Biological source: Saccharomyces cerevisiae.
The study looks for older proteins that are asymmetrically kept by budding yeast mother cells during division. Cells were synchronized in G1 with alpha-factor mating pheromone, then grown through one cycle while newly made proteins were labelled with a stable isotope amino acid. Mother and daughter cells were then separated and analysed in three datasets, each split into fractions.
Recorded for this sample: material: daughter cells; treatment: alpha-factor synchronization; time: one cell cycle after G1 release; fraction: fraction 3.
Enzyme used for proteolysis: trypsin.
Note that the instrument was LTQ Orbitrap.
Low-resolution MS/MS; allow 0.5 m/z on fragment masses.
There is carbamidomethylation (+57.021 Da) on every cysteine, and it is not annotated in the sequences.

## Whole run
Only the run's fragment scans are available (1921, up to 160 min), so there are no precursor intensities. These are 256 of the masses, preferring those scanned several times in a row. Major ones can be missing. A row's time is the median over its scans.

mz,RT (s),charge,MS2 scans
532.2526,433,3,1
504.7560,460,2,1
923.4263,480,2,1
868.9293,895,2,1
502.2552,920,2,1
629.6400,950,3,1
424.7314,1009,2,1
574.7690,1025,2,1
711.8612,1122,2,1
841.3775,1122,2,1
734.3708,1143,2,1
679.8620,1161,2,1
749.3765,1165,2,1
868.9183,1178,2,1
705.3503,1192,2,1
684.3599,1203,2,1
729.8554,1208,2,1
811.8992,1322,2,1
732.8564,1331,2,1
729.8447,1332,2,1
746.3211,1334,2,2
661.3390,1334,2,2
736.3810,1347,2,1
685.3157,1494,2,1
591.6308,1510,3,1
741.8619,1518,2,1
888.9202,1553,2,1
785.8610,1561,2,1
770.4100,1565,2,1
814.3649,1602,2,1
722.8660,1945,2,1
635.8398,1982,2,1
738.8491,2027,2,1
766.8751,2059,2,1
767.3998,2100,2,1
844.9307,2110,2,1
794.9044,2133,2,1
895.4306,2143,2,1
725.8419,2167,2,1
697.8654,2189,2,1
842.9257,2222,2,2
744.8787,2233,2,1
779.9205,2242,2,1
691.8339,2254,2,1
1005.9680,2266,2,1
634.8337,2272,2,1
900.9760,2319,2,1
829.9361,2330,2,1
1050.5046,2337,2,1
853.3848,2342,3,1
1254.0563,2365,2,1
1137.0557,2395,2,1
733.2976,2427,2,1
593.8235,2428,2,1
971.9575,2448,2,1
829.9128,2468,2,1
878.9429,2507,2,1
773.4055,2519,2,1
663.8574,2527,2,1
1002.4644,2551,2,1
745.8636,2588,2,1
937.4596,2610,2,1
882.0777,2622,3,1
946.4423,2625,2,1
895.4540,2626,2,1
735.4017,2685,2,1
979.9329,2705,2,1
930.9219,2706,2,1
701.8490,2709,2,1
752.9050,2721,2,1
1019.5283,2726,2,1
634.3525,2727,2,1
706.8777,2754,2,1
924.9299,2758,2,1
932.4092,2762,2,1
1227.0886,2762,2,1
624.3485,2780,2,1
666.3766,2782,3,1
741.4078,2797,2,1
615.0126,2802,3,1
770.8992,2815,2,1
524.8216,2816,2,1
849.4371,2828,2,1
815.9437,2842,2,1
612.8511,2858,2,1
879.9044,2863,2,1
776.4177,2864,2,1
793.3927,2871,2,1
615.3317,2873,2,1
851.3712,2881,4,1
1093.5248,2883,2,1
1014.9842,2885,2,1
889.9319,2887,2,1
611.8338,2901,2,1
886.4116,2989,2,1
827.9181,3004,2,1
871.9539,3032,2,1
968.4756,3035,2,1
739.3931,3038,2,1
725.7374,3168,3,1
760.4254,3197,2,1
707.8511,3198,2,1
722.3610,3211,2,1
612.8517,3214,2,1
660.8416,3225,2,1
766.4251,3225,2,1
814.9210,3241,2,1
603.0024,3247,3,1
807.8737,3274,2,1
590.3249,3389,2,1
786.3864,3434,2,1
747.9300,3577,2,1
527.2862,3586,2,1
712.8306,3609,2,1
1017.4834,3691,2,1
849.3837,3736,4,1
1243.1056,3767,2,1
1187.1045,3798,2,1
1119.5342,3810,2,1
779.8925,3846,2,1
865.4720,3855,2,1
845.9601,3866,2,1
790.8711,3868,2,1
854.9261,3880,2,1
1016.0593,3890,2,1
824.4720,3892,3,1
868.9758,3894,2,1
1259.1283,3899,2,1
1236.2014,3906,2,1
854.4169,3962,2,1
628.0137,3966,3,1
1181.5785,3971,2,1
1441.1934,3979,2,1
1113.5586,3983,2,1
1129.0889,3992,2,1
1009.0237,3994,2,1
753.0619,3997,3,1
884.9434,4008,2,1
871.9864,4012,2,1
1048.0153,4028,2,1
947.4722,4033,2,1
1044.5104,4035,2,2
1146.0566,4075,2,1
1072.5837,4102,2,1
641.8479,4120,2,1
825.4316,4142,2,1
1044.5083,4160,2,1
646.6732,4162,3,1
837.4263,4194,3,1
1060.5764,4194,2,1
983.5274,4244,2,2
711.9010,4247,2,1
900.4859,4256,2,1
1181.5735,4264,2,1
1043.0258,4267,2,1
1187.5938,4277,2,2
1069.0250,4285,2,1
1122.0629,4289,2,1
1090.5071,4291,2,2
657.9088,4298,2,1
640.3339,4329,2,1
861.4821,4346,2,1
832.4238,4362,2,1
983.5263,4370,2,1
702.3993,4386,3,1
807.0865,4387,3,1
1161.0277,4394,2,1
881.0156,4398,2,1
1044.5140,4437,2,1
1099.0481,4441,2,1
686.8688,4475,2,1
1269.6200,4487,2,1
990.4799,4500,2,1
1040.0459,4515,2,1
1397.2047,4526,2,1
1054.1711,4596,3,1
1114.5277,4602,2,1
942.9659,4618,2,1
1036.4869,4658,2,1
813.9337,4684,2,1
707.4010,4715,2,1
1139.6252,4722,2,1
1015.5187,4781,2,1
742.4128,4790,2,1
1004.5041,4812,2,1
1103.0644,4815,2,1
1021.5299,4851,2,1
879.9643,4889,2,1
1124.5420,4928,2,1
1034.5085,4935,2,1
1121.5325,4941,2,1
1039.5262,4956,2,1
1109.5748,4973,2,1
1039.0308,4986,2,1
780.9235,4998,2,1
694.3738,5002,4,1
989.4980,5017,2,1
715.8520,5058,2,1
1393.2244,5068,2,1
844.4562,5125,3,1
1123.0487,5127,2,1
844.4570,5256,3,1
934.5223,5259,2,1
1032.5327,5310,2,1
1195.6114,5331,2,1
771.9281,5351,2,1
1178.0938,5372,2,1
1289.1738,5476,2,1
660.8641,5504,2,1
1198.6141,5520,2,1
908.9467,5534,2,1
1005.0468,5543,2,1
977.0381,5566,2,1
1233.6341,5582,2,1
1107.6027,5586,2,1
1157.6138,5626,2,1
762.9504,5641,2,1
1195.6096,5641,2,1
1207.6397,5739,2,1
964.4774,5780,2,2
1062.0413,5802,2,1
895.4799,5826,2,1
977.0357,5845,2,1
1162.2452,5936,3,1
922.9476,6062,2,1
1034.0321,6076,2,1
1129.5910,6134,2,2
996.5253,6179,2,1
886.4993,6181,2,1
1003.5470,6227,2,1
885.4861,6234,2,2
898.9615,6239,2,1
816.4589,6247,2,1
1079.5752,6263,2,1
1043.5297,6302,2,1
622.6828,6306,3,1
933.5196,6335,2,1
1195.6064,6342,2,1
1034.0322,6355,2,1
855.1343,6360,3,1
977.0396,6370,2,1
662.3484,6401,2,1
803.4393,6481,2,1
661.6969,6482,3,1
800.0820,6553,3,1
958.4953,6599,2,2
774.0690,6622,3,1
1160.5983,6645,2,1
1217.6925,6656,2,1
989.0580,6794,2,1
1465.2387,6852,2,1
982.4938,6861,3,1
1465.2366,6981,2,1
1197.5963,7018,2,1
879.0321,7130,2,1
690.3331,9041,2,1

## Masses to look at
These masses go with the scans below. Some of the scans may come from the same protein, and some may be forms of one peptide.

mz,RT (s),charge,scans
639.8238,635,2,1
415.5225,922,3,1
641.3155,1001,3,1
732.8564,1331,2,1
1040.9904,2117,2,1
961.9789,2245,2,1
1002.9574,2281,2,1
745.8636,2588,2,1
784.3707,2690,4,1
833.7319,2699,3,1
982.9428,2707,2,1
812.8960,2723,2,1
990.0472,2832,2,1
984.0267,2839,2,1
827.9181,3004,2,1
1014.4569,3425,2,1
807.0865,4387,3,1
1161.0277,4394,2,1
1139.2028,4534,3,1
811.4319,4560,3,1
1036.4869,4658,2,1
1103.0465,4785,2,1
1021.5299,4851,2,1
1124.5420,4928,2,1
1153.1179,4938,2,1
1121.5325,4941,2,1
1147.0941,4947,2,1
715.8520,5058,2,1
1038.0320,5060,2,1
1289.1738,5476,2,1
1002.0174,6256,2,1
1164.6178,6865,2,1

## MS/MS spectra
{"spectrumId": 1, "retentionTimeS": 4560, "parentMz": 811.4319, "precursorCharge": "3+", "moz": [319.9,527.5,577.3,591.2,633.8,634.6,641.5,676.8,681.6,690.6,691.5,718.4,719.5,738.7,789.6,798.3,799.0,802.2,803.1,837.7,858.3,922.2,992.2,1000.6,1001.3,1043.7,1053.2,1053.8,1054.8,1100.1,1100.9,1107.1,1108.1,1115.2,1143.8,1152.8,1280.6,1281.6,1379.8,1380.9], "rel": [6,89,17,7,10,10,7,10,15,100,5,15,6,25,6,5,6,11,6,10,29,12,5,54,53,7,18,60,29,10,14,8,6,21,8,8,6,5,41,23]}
Assignments:
641.5  y5
738.7  y6
1053.8  y9
527.5  y9++
577.3  y10++
633.8  y11++
1280.6  b11
1379.8  b12
690.6  b12++
681.6  b12-H2O++
1054.8  y9 isotope
1281.6  b11 isotope
1380.9  b12 isotope
First choice: QLLWNGELNVLVSIDPSFLM(ox)K
Confidence: probable
Protein: Autophagy protein 5 (ATG5, Q12380)

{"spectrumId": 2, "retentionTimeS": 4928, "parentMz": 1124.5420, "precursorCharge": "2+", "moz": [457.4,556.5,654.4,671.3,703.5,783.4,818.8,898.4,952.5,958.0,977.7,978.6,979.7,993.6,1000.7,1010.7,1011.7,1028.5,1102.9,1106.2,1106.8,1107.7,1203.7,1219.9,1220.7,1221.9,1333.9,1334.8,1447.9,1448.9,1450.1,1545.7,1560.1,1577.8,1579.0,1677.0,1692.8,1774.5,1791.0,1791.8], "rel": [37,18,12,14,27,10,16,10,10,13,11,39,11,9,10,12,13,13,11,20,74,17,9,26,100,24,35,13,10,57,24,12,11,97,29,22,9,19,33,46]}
Assignments:
457.4  y3
556.5  y4
703.5  y5
818.8  y6
978.6  y7
1106.8  y8
1220.7  y9
1333.9  y10
1448.9  y11
1577.8  y12
1677.0  y13
1791.0  y14
952.5  y15++
671.3  b6
1028.5  b9
1545.7  b13
1692.8  b14
1791.8  b15
1203.7  y9-NH3
654.4  b6-NH3
783.4  b7-NH3
898.4  b8-NH3
1010.7  b9-H2O
1011.7  b9-NH3
1000.7  a9
979.7  y7 isotope
1107.7  y8 isotope
1221.9  y9 isotope
1334.8  y10 isotope
1450.1  y11 isotope
1579.0  y12 isotope
First choice: WSAINVEDINQCDFVYLR(+6)
Confidence: confident
Protein: Cell division control protein 10 (CDC10, P25342)

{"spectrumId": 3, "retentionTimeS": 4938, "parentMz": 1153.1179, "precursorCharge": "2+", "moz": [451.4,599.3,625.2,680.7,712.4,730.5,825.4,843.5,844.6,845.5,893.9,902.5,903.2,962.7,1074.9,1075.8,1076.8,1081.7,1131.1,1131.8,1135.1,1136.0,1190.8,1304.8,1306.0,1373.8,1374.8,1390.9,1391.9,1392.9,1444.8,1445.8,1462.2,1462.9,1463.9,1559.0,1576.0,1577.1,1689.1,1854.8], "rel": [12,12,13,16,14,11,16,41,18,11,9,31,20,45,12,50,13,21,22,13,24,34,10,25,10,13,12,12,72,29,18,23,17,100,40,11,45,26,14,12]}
Assignments:
962.7  y8
1075.8  y9
1190.8  y10
1304.8  y11
1391.9  y12
1462.9  y13
1576.0  y14
1689.1  y15
902.5  y16++
730.5  b7
843.5  b8
1373.8  y12-H2O
1444.8  y13-H2O
1445.8  y13-NH3
1559.0  y14-NH3
599.3  b6-H2O
712.4  b7-H2O
844.6  b8 isotope
1076.8  y9 isotope
1306.0  y11 isotope
1392.9  y12 isotope
1463.9  y13 isotope
1577.1  y14 isotope
First choice: SSVIDDIIASNDILYNDK(+6)LGK(+6)
Confidence: confident
Protein: Inositol-3-phosphate synthase (INO1, P11986)

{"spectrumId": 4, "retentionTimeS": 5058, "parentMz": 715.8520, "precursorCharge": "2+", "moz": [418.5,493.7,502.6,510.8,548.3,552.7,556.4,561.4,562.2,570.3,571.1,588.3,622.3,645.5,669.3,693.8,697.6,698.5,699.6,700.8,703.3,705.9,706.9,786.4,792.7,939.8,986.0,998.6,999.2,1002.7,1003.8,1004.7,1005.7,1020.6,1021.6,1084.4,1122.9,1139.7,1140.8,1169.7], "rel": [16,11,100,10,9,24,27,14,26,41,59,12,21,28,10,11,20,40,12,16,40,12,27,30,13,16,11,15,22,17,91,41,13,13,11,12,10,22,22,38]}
Assignments:
418.5  y4
588.3  y6
645.5  y7
792.7  y8
939.8  y9
1169.7  y11
786.4  b6
1084.4  b10
622.3  b5-NH3
706.9  prec-H2O++
First choice: NFDDFFGAVASIK
Confidence: confident
Protein: 5'-deoxynucleotidase YBR242W (YBR242W, P38331)

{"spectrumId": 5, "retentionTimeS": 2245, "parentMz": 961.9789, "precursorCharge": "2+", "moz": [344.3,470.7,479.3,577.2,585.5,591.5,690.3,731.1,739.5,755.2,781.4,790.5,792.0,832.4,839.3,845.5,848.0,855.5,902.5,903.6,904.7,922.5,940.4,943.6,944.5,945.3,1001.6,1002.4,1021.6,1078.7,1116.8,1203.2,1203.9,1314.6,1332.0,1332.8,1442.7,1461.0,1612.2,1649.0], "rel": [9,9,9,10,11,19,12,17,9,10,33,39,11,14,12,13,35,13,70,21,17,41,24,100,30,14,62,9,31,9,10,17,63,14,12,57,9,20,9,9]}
Assignments:
470.7  y4
845.5  y7
902.5  y8
1001.6  y9
1116.8  y10
1203.9  y11
1332.8  y12
848.0  y15++
344.3  b3
591.5  b5
922.5  b8
1021.6  b9
1078.7  b10
1314.6  y12-H2O
839.3  y15-H2O++
790.5  y14++ or b7-NH3
903.6  y8 isotope
1002.4  y9 isotope
First choice: VEDLK(+6)ESDVGTNCGLFK(+6)
Confidence: confident
Protein: T-complex protein 1 subunit gamma (CCT3, P39077)

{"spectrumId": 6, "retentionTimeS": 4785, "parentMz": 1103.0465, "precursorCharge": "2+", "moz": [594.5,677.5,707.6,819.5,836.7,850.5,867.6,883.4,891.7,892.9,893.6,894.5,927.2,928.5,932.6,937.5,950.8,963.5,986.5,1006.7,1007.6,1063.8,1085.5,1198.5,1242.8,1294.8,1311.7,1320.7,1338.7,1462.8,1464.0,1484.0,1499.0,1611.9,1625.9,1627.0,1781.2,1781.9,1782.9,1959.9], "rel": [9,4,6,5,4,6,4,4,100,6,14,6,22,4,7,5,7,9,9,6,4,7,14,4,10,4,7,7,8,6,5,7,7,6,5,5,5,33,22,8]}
Assignments:
963.5  y8
1338.7  b11-NH3
1611.9  a13
1781.9  a15
First choice: FENLDDCIYANKRIGTFK at M+1
Confidence: unlikely

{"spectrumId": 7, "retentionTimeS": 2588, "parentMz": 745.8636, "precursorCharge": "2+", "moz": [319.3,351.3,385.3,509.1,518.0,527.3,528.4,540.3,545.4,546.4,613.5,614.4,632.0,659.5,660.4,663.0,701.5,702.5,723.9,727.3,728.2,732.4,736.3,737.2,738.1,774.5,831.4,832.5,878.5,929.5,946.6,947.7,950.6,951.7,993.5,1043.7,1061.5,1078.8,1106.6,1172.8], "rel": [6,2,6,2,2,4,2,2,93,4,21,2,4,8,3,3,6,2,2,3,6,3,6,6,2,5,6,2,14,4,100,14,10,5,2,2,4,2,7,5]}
Assignments:
319.3  y3
545.4  y5
878.5  y8
993.5  y9
1106.6  y10
385.3  b3
613.5  b5
831.4  b7
946.6  b8
1043.7  b9
1172.8  b10
527.3  y5-H2O
929.5  b8-NH3
737.2  prec-H2O++
546.4  y5 isotope
614.4  b5 isotope
832.5  b7 isotope
947.7  b8 isotope
First choice: RIDIDAFDPESGR
Confidence: confident
Protein: Actin-related protein 2/3 complex subunit 5 (ARC15, P40518)

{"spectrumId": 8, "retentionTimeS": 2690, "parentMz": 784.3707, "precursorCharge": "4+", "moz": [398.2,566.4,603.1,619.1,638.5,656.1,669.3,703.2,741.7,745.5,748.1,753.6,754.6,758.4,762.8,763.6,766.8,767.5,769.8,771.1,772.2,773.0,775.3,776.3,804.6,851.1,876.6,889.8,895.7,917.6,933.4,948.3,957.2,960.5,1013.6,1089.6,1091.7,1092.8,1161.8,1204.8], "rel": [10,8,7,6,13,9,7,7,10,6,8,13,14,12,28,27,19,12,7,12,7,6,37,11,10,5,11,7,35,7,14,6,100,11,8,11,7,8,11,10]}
Assignments:
566.4  y4
398.2  y6++
851.1  y14++
957.2  y16++
638.5  y16+++
1013.6  y17++
876.6  y23+++
895.7  y24+++
933.4  y25+++
804.6  y21+++ or b16++
First choice: EHAIGTDGLSQLPDSSTERDDDTKPFFR
Confidence: probable
Protein: Tubulin gamma chain (TUB4, P53378)

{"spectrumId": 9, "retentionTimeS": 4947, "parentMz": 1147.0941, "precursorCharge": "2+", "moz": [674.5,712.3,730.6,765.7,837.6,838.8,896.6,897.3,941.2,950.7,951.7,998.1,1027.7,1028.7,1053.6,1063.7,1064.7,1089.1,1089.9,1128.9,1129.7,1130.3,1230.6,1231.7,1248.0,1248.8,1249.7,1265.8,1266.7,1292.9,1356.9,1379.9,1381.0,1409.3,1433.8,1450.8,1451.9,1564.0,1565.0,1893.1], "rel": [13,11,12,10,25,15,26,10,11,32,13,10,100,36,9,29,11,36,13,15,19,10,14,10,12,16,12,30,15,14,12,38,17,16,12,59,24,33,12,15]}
Relative to scan 3, the neutral mass is about 12.05 Da lighter. The peaks in common include that scan's b7. Moved by the same mass: scan 3's y8 to 950.7, y9 to 1063.7, y11 to 1292.9, y12 to 1379.9, y13 to 1450.8.
Assignments:
674.5  y6
837.6  y7
950.7  y8
1063.7  y9
1292.9  y11
1379.9  y12
1450.8  y13
1564.0  y14
730.6  b7
1230.6  b12
1433.8  y13-NH3
712.3  b7-H2O
896.6  b9-H2O or y16++
838.8  y7 isotope
951.7  y8 isotope
1064.7  y9 isotope
1231.7  b12 isotope
1381.0  y12 isotope
1451.9  y13 isotope
1565.0  y14 isotope
First choice: SSVIDDIIASNDILYNDKLGK
Confidence: confident
Protein: Inositol-3-phosphate synthase (INO1, P11986)

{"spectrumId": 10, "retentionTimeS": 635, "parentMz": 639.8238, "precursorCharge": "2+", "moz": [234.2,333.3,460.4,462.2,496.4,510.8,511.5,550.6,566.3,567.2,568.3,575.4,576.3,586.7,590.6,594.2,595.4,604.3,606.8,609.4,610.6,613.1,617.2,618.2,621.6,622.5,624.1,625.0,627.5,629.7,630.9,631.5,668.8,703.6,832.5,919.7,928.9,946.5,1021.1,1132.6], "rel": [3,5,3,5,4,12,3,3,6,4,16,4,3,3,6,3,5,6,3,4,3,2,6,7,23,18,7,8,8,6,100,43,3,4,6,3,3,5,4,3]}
Assignments:
234.2  y2
333.3  y3
462.2  y4
703.6  y6
832.5  y7
919.7  y8
460.4  y8++
510.8  y9++
946.5  b8
630.9  prec-H2O++
First choice: EETSEKIEVSK
Confidence: confident
Protein: Uncharacterized protein YGR130C (YGR130C, P53278)

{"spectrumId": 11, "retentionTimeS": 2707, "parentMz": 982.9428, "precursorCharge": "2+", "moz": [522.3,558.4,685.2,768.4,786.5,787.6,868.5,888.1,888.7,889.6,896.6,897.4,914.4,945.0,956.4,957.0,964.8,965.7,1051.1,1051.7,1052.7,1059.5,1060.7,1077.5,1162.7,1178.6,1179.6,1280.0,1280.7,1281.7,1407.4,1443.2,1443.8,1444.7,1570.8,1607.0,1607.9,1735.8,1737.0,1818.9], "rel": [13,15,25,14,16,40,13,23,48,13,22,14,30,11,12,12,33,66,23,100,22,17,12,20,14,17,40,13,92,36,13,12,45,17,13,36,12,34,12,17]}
Assignments:
558.4  y4
787.6  y6
888.7  y7
1051.7  y8
1179.6  y9
1280.7  y10
1443.8  y11
1607.0  y12
1735.8  y13
868.5  y13++
522.3  b4
685.2  b5
786.5  b6
914.4  b7
1077.5  b8
1178.6  b9
1407.4  b11
1570.8  b12
1162.7  y9-NH3
768.4  b6-H2O
896.6  b7-H2O
1059.5  b8-H2O
889.6  y7 isotope
1052.7  y8 isotope
1060.7  b8-H2O isotope
1281.7  y10 isotope
1444.7  y11 isotope
1607.9  y12 isotope
First choice: TQEYYTQYTNDYLEK(+6)
Confidence: confident
Protein: Cell division control protein 53 (CDC53, Q12018)

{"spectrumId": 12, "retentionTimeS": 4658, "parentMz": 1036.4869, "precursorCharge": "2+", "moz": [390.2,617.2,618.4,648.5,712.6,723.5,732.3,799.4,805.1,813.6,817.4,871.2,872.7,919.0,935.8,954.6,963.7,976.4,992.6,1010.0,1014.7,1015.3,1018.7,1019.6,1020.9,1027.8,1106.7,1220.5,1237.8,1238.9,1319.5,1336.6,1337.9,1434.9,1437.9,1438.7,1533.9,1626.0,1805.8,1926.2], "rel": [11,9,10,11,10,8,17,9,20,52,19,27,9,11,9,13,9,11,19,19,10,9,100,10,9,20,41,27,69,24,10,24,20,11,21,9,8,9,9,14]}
Assignments:
390.2  y3
618.4  y5
732.3  y6
992.6  y8
1106.7  y9
1237.8  y10
1336.6  y11
1437.9  y12
1626.0  y14
813.6  y14++
871.2  y15++
935.8  y16++
963.7  b17++
617.2  b6-H2O
817.4  b8-H2O
1027.8  prec-H2O++
1238.9  y10 isotope
1438.7  y12 isotope
First choice: MAEDSTTVMNFLNDLKDK
Confidence: confident
Protein: Saccharolysin (PRD1, P25375)

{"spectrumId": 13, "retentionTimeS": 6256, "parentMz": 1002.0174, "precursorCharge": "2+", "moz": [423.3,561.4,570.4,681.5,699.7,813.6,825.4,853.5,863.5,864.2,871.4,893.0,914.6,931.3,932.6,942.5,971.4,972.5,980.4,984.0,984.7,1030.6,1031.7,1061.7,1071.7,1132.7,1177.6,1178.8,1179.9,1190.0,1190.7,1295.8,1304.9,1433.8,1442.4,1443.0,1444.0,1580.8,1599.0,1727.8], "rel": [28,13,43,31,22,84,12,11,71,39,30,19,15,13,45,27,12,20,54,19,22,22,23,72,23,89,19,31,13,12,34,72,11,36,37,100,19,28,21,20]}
Assignments: -
First choice: unassigned

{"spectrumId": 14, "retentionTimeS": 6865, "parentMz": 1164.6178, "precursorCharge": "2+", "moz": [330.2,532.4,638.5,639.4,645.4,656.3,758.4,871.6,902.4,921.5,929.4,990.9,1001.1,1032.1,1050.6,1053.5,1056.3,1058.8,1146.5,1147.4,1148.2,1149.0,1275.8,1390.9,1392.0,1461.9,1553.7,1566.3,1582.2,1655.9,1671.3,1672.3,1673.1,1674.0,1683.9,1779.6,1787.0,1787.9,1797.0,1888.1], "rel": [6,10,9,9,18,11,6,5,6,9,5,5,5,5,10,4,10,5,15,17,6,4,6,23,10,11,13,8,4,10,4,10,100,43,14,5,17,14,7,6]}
Assignments:
532.4  y5
645.4  y6
758.4  y7
871.6  y8
1275.8  y11
1390.9  y12
1461.9  y13
1673.1  y15
1787.0  y16
1888.1  y17
1001.1  y18++
1058.8  y19++
656.3  b6
1053.5  b10
1683.9  b15
1797.0  b16
921.5  b9-NH3
1553.7  b14-NH3
638.5  b6-H2O or y11++
1655.9  y15-NH3 or a15
1392.0  y12 isotope
1674.0  y15 isotope
1787.9  y16 isotope
First choice: IVDLTNPNADIMCILLSNLAK
Confidence: confident
Protein: Protein HGH1 (HGH1, P48362)

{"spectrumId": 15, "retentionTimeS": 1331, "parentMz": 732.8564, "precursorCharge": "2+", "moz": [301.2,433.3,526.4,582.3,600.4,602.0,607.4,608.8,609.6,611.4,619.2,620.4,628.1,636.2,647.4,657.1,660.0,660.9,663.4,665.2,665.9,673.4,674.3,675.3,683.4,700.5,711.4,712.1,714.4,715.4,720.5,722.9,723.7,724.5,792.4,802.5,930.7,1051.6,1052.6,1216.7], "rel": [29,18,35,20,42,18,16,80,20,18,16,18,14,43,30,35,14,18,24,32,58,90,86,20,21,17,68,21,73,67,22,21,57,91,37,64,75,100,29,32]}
Assignments:
663.4  y6
792.4  y7
628.1  y11++
673.4  b6
802.5  b7
930.7  b8
1216.7  b11
723.7  prec-H2O++
First choice: LPNK(+6)DVEQGNDMV
Confidence: confident
Protein: Palmitoyltransferase AKR1 (AKR1, P39010)

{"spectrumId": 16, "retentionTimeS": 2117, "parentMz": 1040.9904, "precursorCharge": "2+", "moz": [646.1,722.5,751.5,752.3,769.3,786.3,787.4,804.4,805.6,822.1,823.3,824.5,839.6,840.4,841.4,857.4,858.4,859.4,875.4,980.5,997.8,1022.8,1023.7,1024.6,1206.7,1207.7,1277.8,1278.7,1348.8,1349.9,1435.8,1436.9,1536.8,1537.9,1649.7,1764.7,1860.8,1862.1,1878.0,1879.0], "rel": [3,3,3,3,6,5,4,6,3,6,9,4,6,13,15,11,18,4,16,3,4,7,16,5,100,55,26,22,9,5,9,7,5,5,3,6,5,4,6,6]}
Assignments:
980.5  y9
1206.7  y11
1277.8  y12
1348.8  y13
1435.8  y14
1536.8  y15
997.8  y19++
804.4  b8
875.4  b9
1878.0  b18
1862.1  y18-H2O
786.3  b8-H2O
857.4  b9-H2O
858.4  b9-NH3
1860.8  b18-NH3
805.6  b8 isotope
859.4  b9-NH3 isotope
1207.7  y11 isotope
1278.7  y12 isotope
1349.9  y13 isotope
1436.9  y14 isotope
1537.9  y15 isotope
1879.0  b18 isotope
First choice: SNNNDTSAAPENSSYIVIGK
Confidence: probable
Protein: Ubiquitin carboxyl-terminal hydrolase 10 (UBP10, P53874)

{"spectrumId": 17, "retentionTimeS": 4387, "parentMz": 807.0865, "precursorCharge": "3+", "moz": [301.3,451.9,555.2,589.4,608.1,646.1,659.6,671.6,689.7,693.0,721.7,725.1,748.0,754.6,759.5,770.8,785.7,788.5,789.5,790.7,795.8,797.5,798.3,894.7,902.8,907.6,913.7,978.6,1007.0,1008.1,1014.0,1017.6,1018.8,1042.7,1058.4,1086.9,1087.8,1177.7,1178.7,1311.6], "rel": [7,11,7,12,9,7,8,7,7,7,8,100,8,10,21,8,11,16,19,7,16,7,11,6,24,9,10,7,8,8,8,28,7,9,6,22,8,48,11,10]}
Assignments:
902.8  y8
451.9  y8++
1017.6  y9
1177.7  y10
589.4  y10++
646.1  y11++
671.6  b6
1042.7  b9
759.5  b13++
978.6  b17++
1014.0  b18++
788.5  y7-NH3
555.2  b5-NH3
693.0  b12-H2O++
913.7  b8 or b16-NH3++
1178.7  y10 isotope
First choice: INKDTVELESLCDPVEIAFVK
Confidence: confident
Protein: Glutamate synthase [NADH] (GLT1, Q12680)

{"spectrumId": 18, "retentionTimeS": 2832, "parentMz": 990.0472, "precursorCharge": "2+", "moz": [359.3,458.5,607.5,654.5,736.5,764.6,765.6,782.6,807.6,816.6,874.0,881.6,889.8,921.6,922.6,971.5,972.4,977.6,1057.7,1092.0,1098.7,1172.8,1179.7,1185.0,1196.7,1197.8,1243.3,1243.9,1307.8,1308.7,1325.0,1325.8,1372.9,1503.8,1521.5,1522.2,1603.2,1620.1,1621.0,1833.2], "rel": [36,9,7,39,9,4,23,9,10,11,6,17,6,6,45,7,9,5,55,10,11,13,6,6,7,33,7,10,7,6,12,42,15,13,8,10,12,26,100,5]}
Assignments:
1057.7  y10
1172.8  y11
1243.9  y12
1372.9  y13
1503.8  y14
607.5  b5
736.5  b6
807.6  b7
922.6  b8
1621.0  y15-NH3
458.5  b4-H2O
First choice: ILDK(+6)MEADGLVQPVVPDK(+6)
Confidence: possible
Protein: ABC transporter ATP-binding protein ARB1 (ARB1, P40024), if the peptide is right

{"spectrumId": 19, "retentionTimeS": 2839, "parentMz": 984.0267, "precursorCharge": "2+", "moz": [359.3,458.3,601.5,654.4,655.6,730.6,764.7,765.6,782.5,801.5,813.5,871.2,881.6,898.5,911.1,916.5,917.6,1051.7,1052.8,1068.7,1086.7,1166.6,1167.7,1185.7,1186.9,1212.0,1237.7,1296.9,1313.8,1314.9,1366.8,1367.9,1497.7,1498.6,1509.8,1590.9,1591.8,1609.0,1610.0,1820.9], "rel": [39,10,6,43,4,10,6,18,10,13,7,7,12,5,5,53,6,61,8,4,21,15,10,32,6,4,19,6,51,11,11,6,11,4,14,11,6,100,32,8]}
Assignments:
359.3  y3
458.3  y4
654.4  y6
782.5  y7
881.6  y8
1051.7  y10
1166.6  y11
1237.7  y12
1366.8  y13
1497.7  y14
813.5  y15++
871.2  y16++
601.5  b5
730.6  b6
801.5  b7
916.5  b8
1086.7  b10
1185.7  b11
1313.8  b12
1509.8  b14
1609.0  b15
1820.9  b17
911.1  b17++
765.6  y7-NH3
898.5  b8-H2O
1068.7  b10-H2O
1296.9  b12-NH3
1590.9  b15-H2O
655.6  y6 isotope
917.6  b8 isotope
1052.8  y10 isotope
1186.9  b11 isotope
1314.9  b12 isotope
1367.9  y13 isotope
1498.6  y14 isotope
1610.0  b15 isotope
First choice: ILDKMEADGLVQPVVPDK
Confidence: confident
Protein: ABC transporter ATP-binding protein ARB1 (ARB1, P40024)

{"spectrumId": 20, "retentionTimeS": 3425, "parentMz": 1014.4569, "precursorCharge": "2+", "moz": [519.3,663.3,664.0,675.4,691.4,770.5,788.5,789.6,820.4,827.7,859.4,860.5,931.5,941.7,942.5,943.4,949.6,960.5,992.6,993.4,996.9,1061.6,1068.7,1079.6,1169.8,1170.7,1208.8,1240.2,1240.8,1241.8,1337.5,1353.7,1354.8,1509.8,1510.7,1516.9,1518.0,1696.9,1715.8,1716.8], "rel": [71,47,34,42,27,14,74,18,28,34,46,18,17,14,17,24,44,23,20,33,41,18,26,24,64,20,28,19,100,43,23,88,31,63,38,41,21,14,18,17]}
Assignments:
1068.7  y9
1169.8  y10
1240.8  y11
1353.7  y12
1516.9  y13
827.7  y14++
675.4  b6
788.5  b7
859.4  b8
960.5  b9
770.5  b7-H2O
942.5  b9-H2O
789.6  b7 isotope
860.5  b8 isotope
1170.7  y10 isotope
1241.8  y11 isotope
1354.8  y12 isotope
1518.0  y13 isotope
First choice: MGADHYIATLEEGDWGEK(+6)
Confidence: probable
Protein: NADP-dependent alcohol dehydrogenase 6 (ADH6, Q04894)

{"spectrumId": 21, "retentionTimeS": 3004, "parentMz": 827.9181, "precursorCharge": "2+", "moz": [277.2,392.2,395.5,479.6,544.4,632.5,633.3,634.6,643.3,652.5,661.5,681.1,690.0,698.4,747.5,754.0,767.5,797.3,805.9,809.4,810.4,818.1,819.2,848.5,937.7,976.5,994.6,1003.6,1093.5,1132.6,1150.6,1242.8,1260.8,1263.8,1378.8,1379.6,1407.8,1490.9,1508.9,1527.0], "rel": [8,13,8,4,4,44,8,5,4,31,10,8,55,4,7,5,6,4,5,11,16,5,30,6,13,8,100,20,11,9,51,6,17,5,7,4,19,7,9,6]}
Assignments:
395.5  y3
652.5  y5
767.5  y6
937.7  y8
994.6  y9
1093.5  y10
1150.6  y11
1263.8  y12
632.5  y12++
1378.8  y13
690.0  y13++
277.2  b2
392.2  b3
661.5  b6
1003.6  b10
1260.8  b12
1407.8  b13
1508.9  b14
634.6  y5-H2O
976.5  y9-H2O
1132.6  y11-H2O
681.1  y13-H2O++
544.4  b5-H2O
643.3  b6-H2O
1242.8  b12-H2O
747.5  a8
819.2  prec-H2O++
1379.6  y13 isotope
First choice: FEDLGVGGLDKEFTK
Confidence: confident
Protein: Vesicular-fusion protein SEC18 (SEC18, P18759)

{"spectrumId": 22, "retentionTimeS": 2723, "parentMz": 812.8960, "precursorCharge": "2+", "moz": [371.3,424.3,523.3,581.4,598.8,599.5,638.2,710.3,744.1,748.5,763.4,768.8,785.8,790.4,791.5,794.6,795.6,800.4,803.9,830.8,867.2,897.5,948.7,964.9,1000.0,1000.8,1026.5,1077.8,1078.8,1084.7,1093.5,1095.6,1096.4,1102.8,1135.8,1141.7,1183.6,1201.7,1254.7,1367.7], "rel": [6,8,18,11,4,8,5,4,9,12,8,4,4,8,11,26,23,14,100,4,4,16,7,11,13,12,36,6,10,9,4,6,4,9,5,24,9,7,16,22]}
Assignments:
424.3  y3
523.3  y4
897.5  y7
1026.5  y8
1141.7  y9
1254.7  y10
1367.7  y11
371.3  b3
599.5  b5
1102.8  b9
1201.7  b10
581.4  b5-H2O
1084.7  b9-H2O
748.5  y6-H2O or y12++
803.9  prec-H2O++
First choice: EKLLDEMQDVYNK
Confidence: confident
Protein: Eukaryotic translation initiation factor 3 subunit C (NIP1, P32497)

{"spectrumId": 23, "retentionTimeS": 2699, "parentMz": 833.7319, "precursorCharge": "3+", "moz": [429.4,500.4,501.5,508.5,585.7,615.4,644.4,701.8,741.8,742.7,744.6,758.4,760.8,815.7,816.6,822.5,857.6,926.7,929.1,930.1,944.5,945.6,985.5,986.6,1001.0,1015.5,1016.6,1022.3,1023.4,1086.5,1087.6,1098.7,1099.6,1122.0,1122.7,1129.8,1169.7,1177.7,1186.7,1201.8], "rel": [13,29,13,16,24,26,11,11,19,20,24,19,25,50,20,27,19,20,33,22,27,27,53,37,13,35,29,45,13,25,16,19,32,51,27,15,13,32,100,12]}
Assignments:
429.4  y4
500.4  y5
615.4  y6
744.6  y7
815.7  y8
944.5  y9
1015.5  y10
508.5  y10++
1201.8  y12
701.8  y14++
822.5  y16++
929.1  y19++
1022.3  y21++
1122.0  y23++
985.5  b10
1098.7  b11
1169.7  b12
585.7  b12++
1086.5  y11 or y22++
501.5  y5 isotope
816.6  y8 isotope
First choice: KEAQADAAAEIAEDAAEAEDAGKPK
Confidence: confident
Protein: Suppressor protein STM1 (STM1, P39015)

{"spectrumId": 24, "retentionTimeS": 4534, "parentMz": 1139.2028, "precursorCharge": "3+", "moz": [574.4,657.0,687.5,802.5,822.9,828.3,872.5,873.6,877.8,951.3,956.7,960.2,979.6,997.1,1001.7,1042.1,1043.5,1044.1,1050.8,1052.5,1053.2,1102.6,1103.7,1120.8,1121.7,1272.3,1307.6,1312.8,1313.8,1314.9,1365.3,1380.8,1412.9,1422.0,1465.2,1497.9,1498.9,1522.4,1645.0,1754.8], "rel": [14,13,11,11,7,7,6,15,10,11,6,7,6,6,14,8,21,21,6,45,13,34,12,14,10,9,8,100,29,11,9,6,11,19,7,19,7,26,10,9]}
Assignments:
872.5  y7
1001.7  y18++
1465.2  y27++
1497.9  b29++
1754.8  b18-H2O
877.8  b18-H2O++
951.3  b19++ or y17++
First choice: RSIAGTDSSDSTAYTTASESSPQLKDSHNPFR at M+2
Confidence: possible
Protein: Oxidation resistance protein 1 (OXR1, Q08952), if the peptide is right

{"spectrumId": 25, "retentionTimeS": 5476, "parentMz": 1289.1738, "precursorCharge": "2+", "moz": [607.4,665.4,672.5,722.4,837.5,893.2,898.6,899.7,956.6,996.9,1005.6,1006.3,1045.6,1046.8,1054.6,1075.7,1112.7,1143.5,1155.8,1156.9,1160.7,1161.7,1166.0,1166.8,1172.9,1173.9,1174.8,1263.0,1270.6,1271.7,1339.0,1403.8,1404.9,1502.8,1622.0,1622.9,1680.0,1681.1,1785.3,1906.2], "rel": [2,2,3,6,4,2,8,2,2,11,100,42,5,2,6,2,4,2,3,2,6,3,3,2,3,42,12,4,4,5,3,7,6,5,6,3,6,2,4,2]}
Assignments: -
First choice: unknown

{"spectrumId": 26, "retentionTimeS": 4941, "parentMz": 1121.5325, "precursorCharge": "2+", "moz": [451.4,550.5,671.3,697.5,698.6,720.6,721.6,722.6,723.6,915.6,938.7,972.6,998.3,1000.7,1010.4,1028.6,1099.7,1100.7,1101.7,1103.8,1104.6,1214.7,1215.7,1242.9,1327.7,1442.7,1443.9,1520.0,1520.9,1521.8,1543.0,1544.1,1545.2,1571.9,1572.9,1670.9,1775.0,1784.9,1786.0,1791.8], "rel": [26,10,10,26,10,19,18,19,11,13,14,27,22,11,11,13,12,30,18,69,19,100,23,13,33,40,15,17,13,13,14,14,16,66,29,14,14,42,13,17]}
Against scan 2, the neutral mass is about 6.02 Da lighter. The peaks in common include that scan's b6, b9 and b15. Moved by the same mass: scan 2's y3 to 451.4, y4 to 550.5, y5 to 697.5, y7 to 972.6, y8 to 1100.7.
Assignments:
451.4  y3
550.5  y4
697.5  y5
972.6  y7
1100.7  y8
1214.7  y9
1327.7  y10
1442.7  y11
1571.9  y12
1670.9  y13
1784.9  y14
671.3  b6
915.6  b8
1028.6  b9
1791.8  b15
698.6  y5 isotope
1101.7  y8 isotope
1215.7  y9 isotope
1572.9  y12 isotope
1786.0  y14 isotope
First choice: WSAINVEDINQCDFVYLR
Confidence: confident
Protein: Cell division control protein 10 (CDC10, P25342)

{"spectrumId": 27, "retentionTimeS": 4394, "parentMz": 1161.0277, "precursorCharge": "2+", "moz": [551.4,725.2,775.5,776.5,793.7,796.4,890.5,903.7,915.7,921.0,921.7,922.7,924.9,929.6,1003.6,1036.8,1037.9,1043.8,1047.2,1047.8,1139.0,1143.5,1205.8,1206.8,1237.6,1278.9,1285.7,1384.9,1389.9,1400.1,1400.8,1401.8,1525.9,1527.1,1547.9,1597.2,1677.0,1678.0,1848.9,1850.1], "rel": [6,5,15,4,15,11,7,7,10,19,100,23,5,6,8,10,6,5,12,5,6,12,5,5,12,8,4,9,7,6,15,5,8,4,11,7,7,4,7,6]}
Assignments:
775.5  y6
890.5  y7
1003.6  y8
1237.6  y10
1384.9  y11
1547.9  y12
1677.0  y13
1848.9  y15
924.9  y15++
1047.2  y17++
1143.5  a10
776.5  y6 isotope
1678.0  y13 isotope
1850.1  y15 isotope
First choice: VEMIGDEYFSFLDNCKEPK
Confidence: confident
Protein: T-complex protein 1 subunit gamma (CCT3, P39077)

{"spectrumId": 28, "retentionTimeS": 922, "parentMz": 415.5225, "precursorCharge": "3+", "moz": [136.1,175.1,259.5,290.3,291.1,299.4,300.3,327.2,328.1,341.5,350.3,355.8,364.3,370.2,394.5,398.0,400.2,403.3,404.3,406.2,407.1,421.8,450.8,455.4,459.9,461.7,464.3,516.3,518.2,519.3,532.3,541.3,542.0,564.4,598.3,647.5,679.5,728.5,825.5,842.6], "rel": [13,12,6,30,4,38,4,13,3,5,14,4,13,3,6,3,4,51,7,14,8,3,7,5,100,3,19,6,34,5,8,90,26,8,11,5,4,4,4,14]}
Assignments:
175.1  y1
290.3  y2
403.3  y3
518.2  y4
647.5  y5
459.9  y7++
541.3  y8++
327.2  b2
598.3  b4
364.3  b5++
842.6  b6
421.8  b6++
450.8  y7-H2O++
532.3  y8-H2O++
455.4  a3
299.4  a2 or b4++
136.1  imm. Y
404.3  y3 isotope
519.3  y4 isotope
First choice: YYRDEDIDR
Confidence: confident
Protein: Rhomboid-type serine protease 2 (RBD2, Q12270)

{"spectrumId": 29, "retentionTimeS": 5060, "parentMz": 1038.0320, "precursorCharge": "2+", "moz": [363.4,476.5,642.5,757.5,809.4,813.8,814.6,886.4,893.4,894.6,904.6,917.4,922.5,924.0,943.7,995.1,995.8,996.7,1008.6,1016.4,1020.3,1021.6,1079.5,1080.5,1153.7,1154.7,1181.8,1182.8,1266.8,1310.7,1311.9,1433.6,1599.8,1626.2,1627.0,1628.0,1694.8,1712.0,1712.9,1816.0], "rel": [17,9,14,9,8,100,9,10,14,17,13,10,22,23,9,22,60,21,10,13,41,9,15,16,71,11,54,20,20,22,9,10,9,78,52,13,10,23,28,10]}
Assignments:
642.5  y6
757.5  y7
943.7  y8
1153.7  y10
1266.8  y11
917.4  y16++
809.4  b7
922.5  b8
1433.6  b12
1816.0  b16
904.6  b8-H2O
894.6  a8
1154.7  y10 isotope
First choice: LQYSSTELPLWDGPLDIK
Confidence: probable
Protein: HDA1 complex subunit 2 (HDA2, Q06629)

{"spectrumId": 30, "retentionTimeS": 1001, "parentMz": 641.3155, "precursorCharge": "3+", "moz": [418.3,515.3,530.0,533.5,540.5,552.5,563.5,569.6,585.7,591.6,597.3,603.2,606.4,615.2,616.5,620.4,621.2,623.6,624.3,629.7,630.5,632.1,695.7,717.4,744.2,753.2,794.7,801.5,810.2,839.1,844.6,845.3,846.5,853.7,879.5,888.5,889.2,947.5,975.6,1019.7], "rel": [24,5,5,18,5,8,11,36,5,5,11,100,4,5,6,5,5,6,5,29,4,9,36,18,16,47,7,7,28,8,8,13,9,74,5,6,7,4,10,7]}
Assignments:
533.5  y5
717.4  y7
975.6  y9
552.5  y10++
616.5  y11++
810.2  y15++
853.7  y16++
569.6  y16+++
620.4  b6
947.5  b9
839.1  b16++
888.5  b17++
844.6  y16-H2O++
418.3  y4 or b4
695.7  y13++ or b13++
753.2  y14++ or b14++
First choice: DTSNDSAKKEEALDTAVK
Confidence: confident
Protein: Protein SCP160 (SCP160, P06105)

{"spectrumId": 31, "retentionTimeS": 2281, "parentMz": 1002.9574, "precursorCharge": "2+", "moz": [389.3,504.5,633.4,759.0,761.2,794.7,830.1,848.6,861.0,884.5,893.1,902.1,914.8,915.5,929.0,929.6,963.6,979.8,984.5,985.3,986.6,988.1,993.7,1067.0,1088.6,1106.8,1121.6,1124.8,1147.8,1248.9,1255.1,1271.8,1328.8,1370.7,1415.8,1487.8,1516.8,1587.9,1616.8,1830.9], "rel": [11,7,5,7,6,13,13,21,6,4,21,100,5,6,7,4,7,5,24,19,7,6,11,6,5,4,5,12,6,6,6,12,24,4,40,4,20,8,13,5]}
Assignments:
389.3  y3
504.5  y4
633.4  y5
848.6  y7
1124.8  y9
1271.8  y10
1328.8  y11
1415.8  y12
1516.8  y13
759.0  y13++
1587.9  y14
794.7  y14++
830.1  y15++
902.1  y17++
1616.8  b16
1830.9  b18
1106.8  y9-H2O
893.1  y17-H2O++
First choice: SDGSAATSGFEFSKEDTLR
Confidence: confident
Protein: 26S proteasome regulatory subunit RPN1 (RPN1, P38764)

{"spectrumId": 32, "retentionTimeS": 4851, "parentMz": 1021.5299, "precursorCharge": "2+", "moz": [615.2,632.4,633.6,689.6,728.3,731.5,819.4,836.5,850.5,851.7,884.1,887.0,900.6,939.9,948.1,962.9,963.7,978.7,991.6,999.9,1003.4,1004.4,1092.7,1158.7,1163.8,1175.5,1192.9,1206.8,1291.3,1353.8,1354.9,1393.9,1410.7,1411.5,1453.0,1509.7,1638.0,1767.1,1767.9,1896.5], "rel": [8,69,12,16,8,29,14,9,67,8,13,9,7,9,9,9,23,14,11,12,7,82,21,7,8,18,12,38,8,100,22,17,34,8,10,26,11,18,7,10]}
Assignments:
850.5  y7
963.7  y8
1092.7  y9
1206.8  y10
1353.8  y11
1453.0  y12
1509.7  y13
1638.0  y14
1767.1  y15
884.1  y15++
948.1  y16++
689.6  b6
836.5  b7
1192.9  b10
819.4  b7-NH3
1175.5  b10-NH3
851.7  y7 isotope
1354.9  y11 isotope
First choice: FQEQGVFNEILVNEIEK(+6)
Confidence: confident
Protein: GTPase-activating protein BEM2/IPL2 (BEM2, P39960)

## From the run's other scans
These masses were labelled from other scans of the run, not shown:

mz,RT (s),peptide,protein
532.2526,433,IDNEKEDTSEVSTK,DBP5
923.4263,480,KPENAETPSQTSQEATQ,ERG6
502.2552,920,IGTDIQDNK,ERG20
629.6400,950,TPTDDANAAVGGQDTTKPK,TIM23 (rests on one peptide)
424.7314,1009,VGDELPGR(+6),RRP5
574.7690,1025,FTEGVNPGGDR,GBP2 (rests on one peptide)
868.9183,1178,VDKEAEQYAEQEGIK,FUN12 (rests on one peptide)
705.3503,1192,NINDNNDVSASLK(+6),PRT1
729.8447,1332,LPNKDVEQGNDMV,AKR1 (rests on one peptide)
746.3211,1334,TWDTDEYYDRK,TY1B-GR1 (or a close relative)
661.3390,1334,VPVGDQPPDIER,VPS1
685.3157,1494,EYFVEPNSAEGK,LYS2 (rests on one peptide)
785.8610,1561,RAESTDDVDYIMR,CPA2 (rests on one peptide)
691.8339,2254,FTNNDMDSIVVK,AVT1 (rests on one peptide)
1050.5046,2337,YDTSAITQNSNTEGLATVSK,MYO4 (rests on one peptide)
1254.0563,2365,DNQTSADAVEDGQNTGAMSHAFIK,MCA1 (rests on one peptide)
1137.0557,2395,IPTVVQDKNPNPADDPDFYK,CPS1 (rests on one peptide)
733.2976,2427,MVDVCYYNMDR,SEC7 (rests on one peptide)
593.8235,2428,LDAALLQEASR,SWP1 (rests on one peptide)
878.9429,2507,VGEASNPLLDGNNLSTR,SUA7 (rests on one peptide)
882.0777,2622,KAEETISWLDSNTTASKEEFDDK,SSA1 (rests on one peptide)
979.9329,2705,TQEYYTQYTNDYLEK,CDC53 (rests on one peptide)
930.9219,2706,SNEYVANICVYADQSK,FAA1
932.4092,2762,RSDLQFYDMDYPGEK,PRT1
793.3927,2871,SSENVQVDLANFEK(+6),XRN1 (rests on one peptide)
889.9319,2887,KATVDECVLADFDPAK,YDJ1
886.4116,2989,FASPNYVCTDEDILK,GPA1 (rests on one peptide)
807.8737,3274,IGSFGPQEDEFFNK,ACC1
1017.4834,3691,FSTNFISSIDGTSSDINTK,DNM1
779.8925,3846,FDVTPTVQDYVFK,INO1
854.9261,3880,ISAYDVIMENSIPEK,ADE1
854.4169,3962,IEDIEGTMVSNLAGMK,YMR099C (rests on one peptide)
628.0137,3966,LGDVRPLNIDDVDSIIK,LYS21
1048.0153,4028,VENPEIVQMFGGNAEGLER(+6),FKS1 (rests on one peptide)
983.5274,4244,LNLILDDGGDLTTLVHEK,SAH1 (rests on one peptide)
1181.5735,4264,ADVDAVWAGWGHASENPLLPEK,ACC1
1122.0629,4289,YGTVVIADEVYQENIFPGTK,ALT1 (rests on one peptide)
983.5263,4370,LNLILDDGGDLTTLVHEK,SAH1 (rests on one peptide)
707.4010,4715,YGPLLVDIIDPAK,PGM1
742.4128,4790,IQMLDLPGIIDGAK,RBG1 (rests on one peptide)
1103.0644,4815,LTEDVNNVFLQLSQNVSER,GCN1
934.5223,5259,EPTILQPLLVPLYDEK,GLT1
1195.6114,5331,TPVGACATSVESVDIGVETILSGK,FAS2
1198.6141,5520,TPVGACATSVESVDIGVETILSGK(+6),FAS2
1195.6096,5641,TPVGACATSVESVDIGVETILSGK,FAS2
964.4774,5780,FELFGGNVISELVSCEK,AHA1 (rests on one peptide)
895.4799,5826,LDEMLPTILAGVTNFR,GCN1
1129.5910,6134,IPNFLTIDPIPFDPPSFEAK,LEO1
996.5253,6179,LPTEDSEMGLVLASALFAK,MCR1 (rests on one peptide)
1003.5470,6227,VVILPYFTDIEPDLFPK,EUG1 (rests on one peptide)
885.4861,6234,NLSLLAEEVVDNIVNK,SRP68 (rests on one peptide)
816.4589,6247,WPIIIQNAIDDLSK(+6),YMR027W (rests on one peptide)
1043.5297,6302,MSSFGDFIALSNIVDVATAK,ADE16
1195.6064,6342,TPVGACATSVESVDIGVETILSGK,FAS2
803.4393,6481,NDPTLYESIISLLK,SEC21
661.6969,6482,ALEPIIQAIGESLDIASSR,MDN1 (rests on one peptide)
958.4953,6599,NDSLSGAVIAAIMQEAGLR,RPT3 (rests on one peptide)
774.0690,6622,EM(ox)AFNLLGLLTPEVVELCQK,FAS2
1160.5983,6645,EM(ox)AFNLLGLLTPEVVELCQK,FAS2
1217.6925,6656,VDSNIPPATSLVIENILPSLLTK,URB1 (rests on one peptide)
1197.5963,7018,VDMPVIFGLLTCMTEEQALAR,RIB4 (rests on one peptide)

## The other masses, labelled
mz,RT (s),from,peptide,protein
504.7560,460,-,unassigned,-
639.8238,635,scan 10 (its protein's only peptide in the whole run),EETSEKIEVSK,YGR130C (rests on one peptide)
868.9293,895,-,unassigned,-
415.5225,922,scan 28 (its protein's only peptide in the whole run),YYRDEDIDR,RBD2 (rests on one peptide)
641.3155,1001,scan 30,DTSNDSAKKEEALDTAVK,SCP160
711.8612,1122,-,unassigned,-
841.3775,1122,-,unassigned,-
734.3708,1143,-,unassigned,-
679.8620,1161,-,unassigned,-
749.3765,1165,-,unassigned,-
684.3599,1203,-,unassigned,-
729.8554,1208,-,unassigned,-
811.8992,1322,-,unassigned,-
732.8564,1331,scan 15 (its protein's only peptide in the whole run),LPNK(+6)DVEQGNDMV,AKR1 (rests on one peptide)
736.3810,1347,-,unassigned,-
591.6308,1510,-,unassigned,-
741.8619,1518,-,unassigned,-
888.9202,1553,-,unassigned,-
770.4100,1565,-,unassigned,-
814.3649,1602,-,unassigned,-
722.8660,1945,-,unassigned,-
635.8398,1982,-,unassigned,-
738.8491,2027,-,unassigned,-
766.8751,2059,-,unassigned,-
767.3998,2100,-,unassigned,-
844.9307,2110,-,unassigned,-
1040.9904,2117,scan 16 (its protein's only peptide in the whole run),SNNNDTSAAPENSSYIVIGK,UBP10 (rests on one peptide)
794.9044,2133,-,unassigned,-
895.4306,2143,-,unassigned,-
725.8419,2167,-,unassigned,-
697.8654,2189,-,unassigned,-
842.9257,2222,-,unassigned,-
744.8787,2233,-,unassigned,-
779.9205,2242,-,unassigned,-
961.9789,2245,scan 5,VEDLK(+6)ESDVGTNCGLFK(+6),CCT3
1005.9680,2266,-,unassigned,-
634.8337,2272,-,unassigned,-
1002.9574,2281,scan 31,SDGSAATSGFEFSKEDTLR,RPN1
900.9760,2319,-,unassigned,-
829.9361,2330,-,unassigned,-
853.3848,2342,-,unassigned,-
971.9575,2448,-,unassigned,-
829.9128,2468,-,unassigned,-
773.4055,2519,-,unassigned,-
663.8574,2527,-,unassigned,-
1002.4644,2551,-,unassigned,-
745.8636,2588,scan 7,RIDIDAFDPESGR,ARC15
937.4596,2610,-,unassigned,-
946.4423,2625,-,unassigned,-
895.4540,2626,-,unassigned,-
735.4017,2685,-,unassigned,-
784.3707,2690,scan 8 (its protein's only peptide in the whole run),EHAIGTDGLSQLPDSSTERDDDTKPFFR,TUB4 (rests on one peptide)
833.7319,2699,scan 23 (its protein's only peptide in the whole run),KEAQADAAAEIAEDAAEAEDAGKPK,STM1 (rests on one peptide)
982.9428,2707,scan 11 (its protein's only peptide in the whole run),TQEYYTQYTNDYLEK(+6),CDC53 (rests on one peptide)
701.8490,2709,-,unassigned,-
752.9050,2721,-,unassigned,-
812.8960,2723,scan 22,EKLLDEMQDVYNK,NIP1
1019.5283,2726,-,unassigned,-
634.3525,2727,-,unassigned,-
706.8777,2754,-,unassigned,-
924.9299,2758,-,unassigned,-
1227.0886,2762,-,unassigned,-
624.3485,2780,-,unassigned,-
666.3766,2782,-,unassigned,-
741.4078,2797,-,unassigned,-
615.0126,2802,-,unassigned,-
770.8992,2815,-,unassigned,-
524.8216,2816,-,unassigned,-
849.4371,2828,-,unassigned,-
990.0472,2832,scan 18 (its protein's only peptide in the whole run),ILDK(+6)MEADGLVQPVVPDK(+6) (uncertain),"ARB1, if the peptide is right (rests on one peptide)"
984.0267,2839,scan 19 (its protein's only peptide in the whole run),ILDKMEADGLVQPVVPDK,ARB1 (rests on one peptide)
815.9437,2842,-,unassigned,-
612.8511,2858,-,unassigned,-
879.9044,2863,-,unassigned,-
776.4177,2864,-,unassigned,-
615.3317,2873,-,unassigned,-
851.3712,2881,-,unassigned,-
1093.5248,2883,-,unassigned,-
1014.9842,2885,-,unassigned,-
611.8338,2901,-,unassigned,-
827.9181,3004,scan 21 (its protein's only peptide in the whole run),FEDLGVGGLDKEFTK,SEC18 (rests on one peptide)
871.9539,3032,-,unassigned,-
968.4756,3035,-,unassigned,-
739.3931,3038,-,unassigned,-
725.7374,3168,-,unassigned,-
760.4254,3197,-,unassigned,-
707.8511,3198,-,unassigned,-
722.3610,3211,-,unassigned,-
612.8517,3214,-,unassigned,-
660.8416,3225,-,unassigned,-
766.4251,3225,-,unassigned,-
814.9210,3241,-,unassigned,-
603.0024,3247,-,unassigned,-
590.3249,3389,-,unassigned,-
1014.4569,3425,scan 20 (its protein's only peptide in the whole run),MGADHYIATLEEGDWGEK(+6),ADH6 (rests on one peptide)
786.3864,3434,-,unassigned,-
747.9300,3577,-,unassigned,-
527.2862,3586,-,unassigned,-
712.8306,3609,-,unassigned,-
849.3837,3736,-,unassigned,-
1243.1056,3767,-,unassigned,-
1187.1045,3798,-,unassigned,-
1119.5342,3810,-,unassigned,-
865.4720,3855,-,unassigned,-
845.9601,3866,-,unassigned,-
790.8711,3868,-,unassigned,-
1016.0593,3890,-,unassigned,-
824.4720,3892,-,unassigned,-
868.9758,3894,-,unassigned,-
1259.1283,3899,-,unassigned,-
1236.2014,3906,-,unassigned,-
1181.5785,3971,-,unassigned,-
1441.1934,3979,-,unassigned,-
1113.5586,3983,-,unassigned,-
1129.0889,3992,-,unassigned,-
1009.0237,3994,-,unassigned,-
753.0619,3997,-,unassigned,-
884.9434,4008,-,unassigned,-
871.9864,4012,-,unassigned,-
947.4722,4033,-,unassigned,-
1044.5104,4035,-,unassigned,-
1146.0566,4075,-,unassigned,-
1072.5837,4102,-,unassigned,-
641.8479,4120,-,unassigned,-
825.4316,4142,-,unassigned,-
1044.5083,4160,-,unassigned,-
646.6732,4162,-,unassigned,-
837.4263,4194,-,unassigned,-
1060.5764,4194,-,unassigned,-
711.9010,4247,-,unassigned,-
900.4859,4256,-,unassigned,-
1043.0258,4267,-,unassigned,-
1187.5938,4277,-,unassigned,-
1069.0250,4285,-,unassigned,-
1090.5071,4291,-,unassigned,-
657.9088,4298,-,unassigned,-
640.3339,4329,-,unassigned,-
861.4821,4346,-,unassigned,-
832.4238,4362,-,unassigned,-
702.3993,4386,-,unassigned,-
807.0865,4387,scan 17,INKDTVELESLCDPVEIAFVK,GLT1
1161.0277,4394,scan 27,VEMIGDEYFSFLDNCKEPK,CCT3
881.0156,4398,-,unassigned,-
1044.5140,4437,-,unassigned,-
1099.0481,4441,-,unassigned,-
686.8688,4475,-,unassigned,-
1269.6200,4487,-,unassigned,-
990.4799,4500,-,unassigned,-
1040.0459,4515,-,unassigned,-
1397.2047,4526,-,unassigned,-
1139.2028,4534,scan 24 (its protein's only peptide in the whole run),RSIAGTDSSDSTAYTTASESSPQLKDSHNPFR at M+2 (uncertain),"OXR1, if the peptide is right (rests on one peptide)"
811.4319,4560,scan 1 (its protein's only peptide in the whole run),QLLWNGELNVLVSIDPSFLM(ox)K,ATG5 (rests on one peptide)
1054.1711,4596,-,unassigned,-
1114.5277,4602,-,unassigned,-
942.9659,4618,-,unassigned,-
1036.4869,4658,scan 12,MAEDSTTVMNFLNDLKDK,PRD1
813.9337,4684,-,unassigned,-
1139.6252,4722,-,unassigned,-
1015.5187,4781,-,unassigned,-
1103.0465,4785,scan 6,FENLDDCIYANKRIGTFK at M+1 (only a guess),-
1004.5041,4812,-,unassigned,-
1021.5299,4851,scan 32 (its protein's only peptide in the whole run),FQEQGVFNEILVNEIEK(+6),BEM2 (rests on one peptide)
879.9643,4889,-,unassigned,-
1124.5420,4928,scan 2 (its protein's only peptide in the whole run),WSAINVEDINQCDFVYLR(+6),CDC10 (rests on one peptide)
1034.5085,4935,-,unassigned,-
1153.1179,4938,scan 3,SSVIDDIIASNDILYNDK(+6)LGK(+6),INO1
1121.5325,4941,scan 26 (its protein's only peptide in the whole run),WSAINVEDINQCDFVYLR,CDC10 (rests on one peptide)
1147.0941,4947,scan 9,SSVIDDIIASNDILYNDKLGK,INO1
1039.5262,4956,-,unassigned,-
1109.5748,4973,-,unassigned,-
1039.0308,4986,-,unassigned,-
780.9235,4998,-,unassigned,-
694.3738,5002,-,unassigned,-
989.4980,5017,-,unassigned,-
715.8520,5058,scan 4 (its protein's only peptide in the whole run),NFDDFFGAVASIK,YBR242W (rests on one peptide)
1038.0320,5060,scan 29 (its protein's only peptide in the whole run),LQYSSTELPLWDGPLDIK,HDA2 (rests on one peptide)
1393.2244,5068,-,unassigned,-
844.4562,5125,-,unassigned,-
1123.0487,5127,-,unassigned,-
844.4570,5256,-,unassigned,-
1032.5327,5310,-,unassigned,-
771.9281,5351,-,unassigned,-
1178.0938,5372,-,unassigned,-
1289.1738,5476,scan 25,unassigned,-
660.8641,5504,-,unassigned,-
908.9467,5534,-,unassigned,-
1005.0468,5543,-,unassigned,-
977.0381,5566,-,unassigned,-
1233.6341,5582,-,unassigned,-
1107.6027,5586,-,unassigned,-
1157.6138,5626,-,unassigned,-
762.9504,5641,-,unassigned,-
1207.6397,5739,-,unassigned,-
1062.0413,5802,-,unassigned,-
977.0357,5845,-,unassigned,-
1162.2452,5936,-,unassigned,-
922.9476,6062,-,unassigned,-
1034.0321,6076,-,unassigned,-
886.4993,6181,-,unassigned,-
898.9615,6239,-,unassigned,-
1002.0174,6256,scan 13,unassigned,-
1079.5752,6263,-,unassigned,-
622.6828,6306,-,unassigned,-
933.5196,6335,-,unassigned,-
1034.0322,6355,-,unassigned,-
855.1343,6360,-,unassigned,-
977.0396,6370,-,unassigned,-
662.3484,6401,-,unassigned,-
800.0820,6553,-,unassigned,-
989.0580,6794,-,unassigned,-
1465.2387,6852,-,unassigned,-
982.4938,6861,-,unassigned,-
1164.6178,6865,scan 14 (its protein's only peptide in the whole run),IVDLTNPNADIMCILLSNLAK,HGH1 (rests on one peptide)
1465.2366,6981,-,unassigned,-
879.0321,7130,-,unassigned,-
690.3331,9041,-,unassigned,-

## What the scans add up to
- Scans 5 and 27: 2 peptides of T-complex protein 1 subunit gamma (CCT3, P39077). These scans cover residues 340-375 of its 534 residues.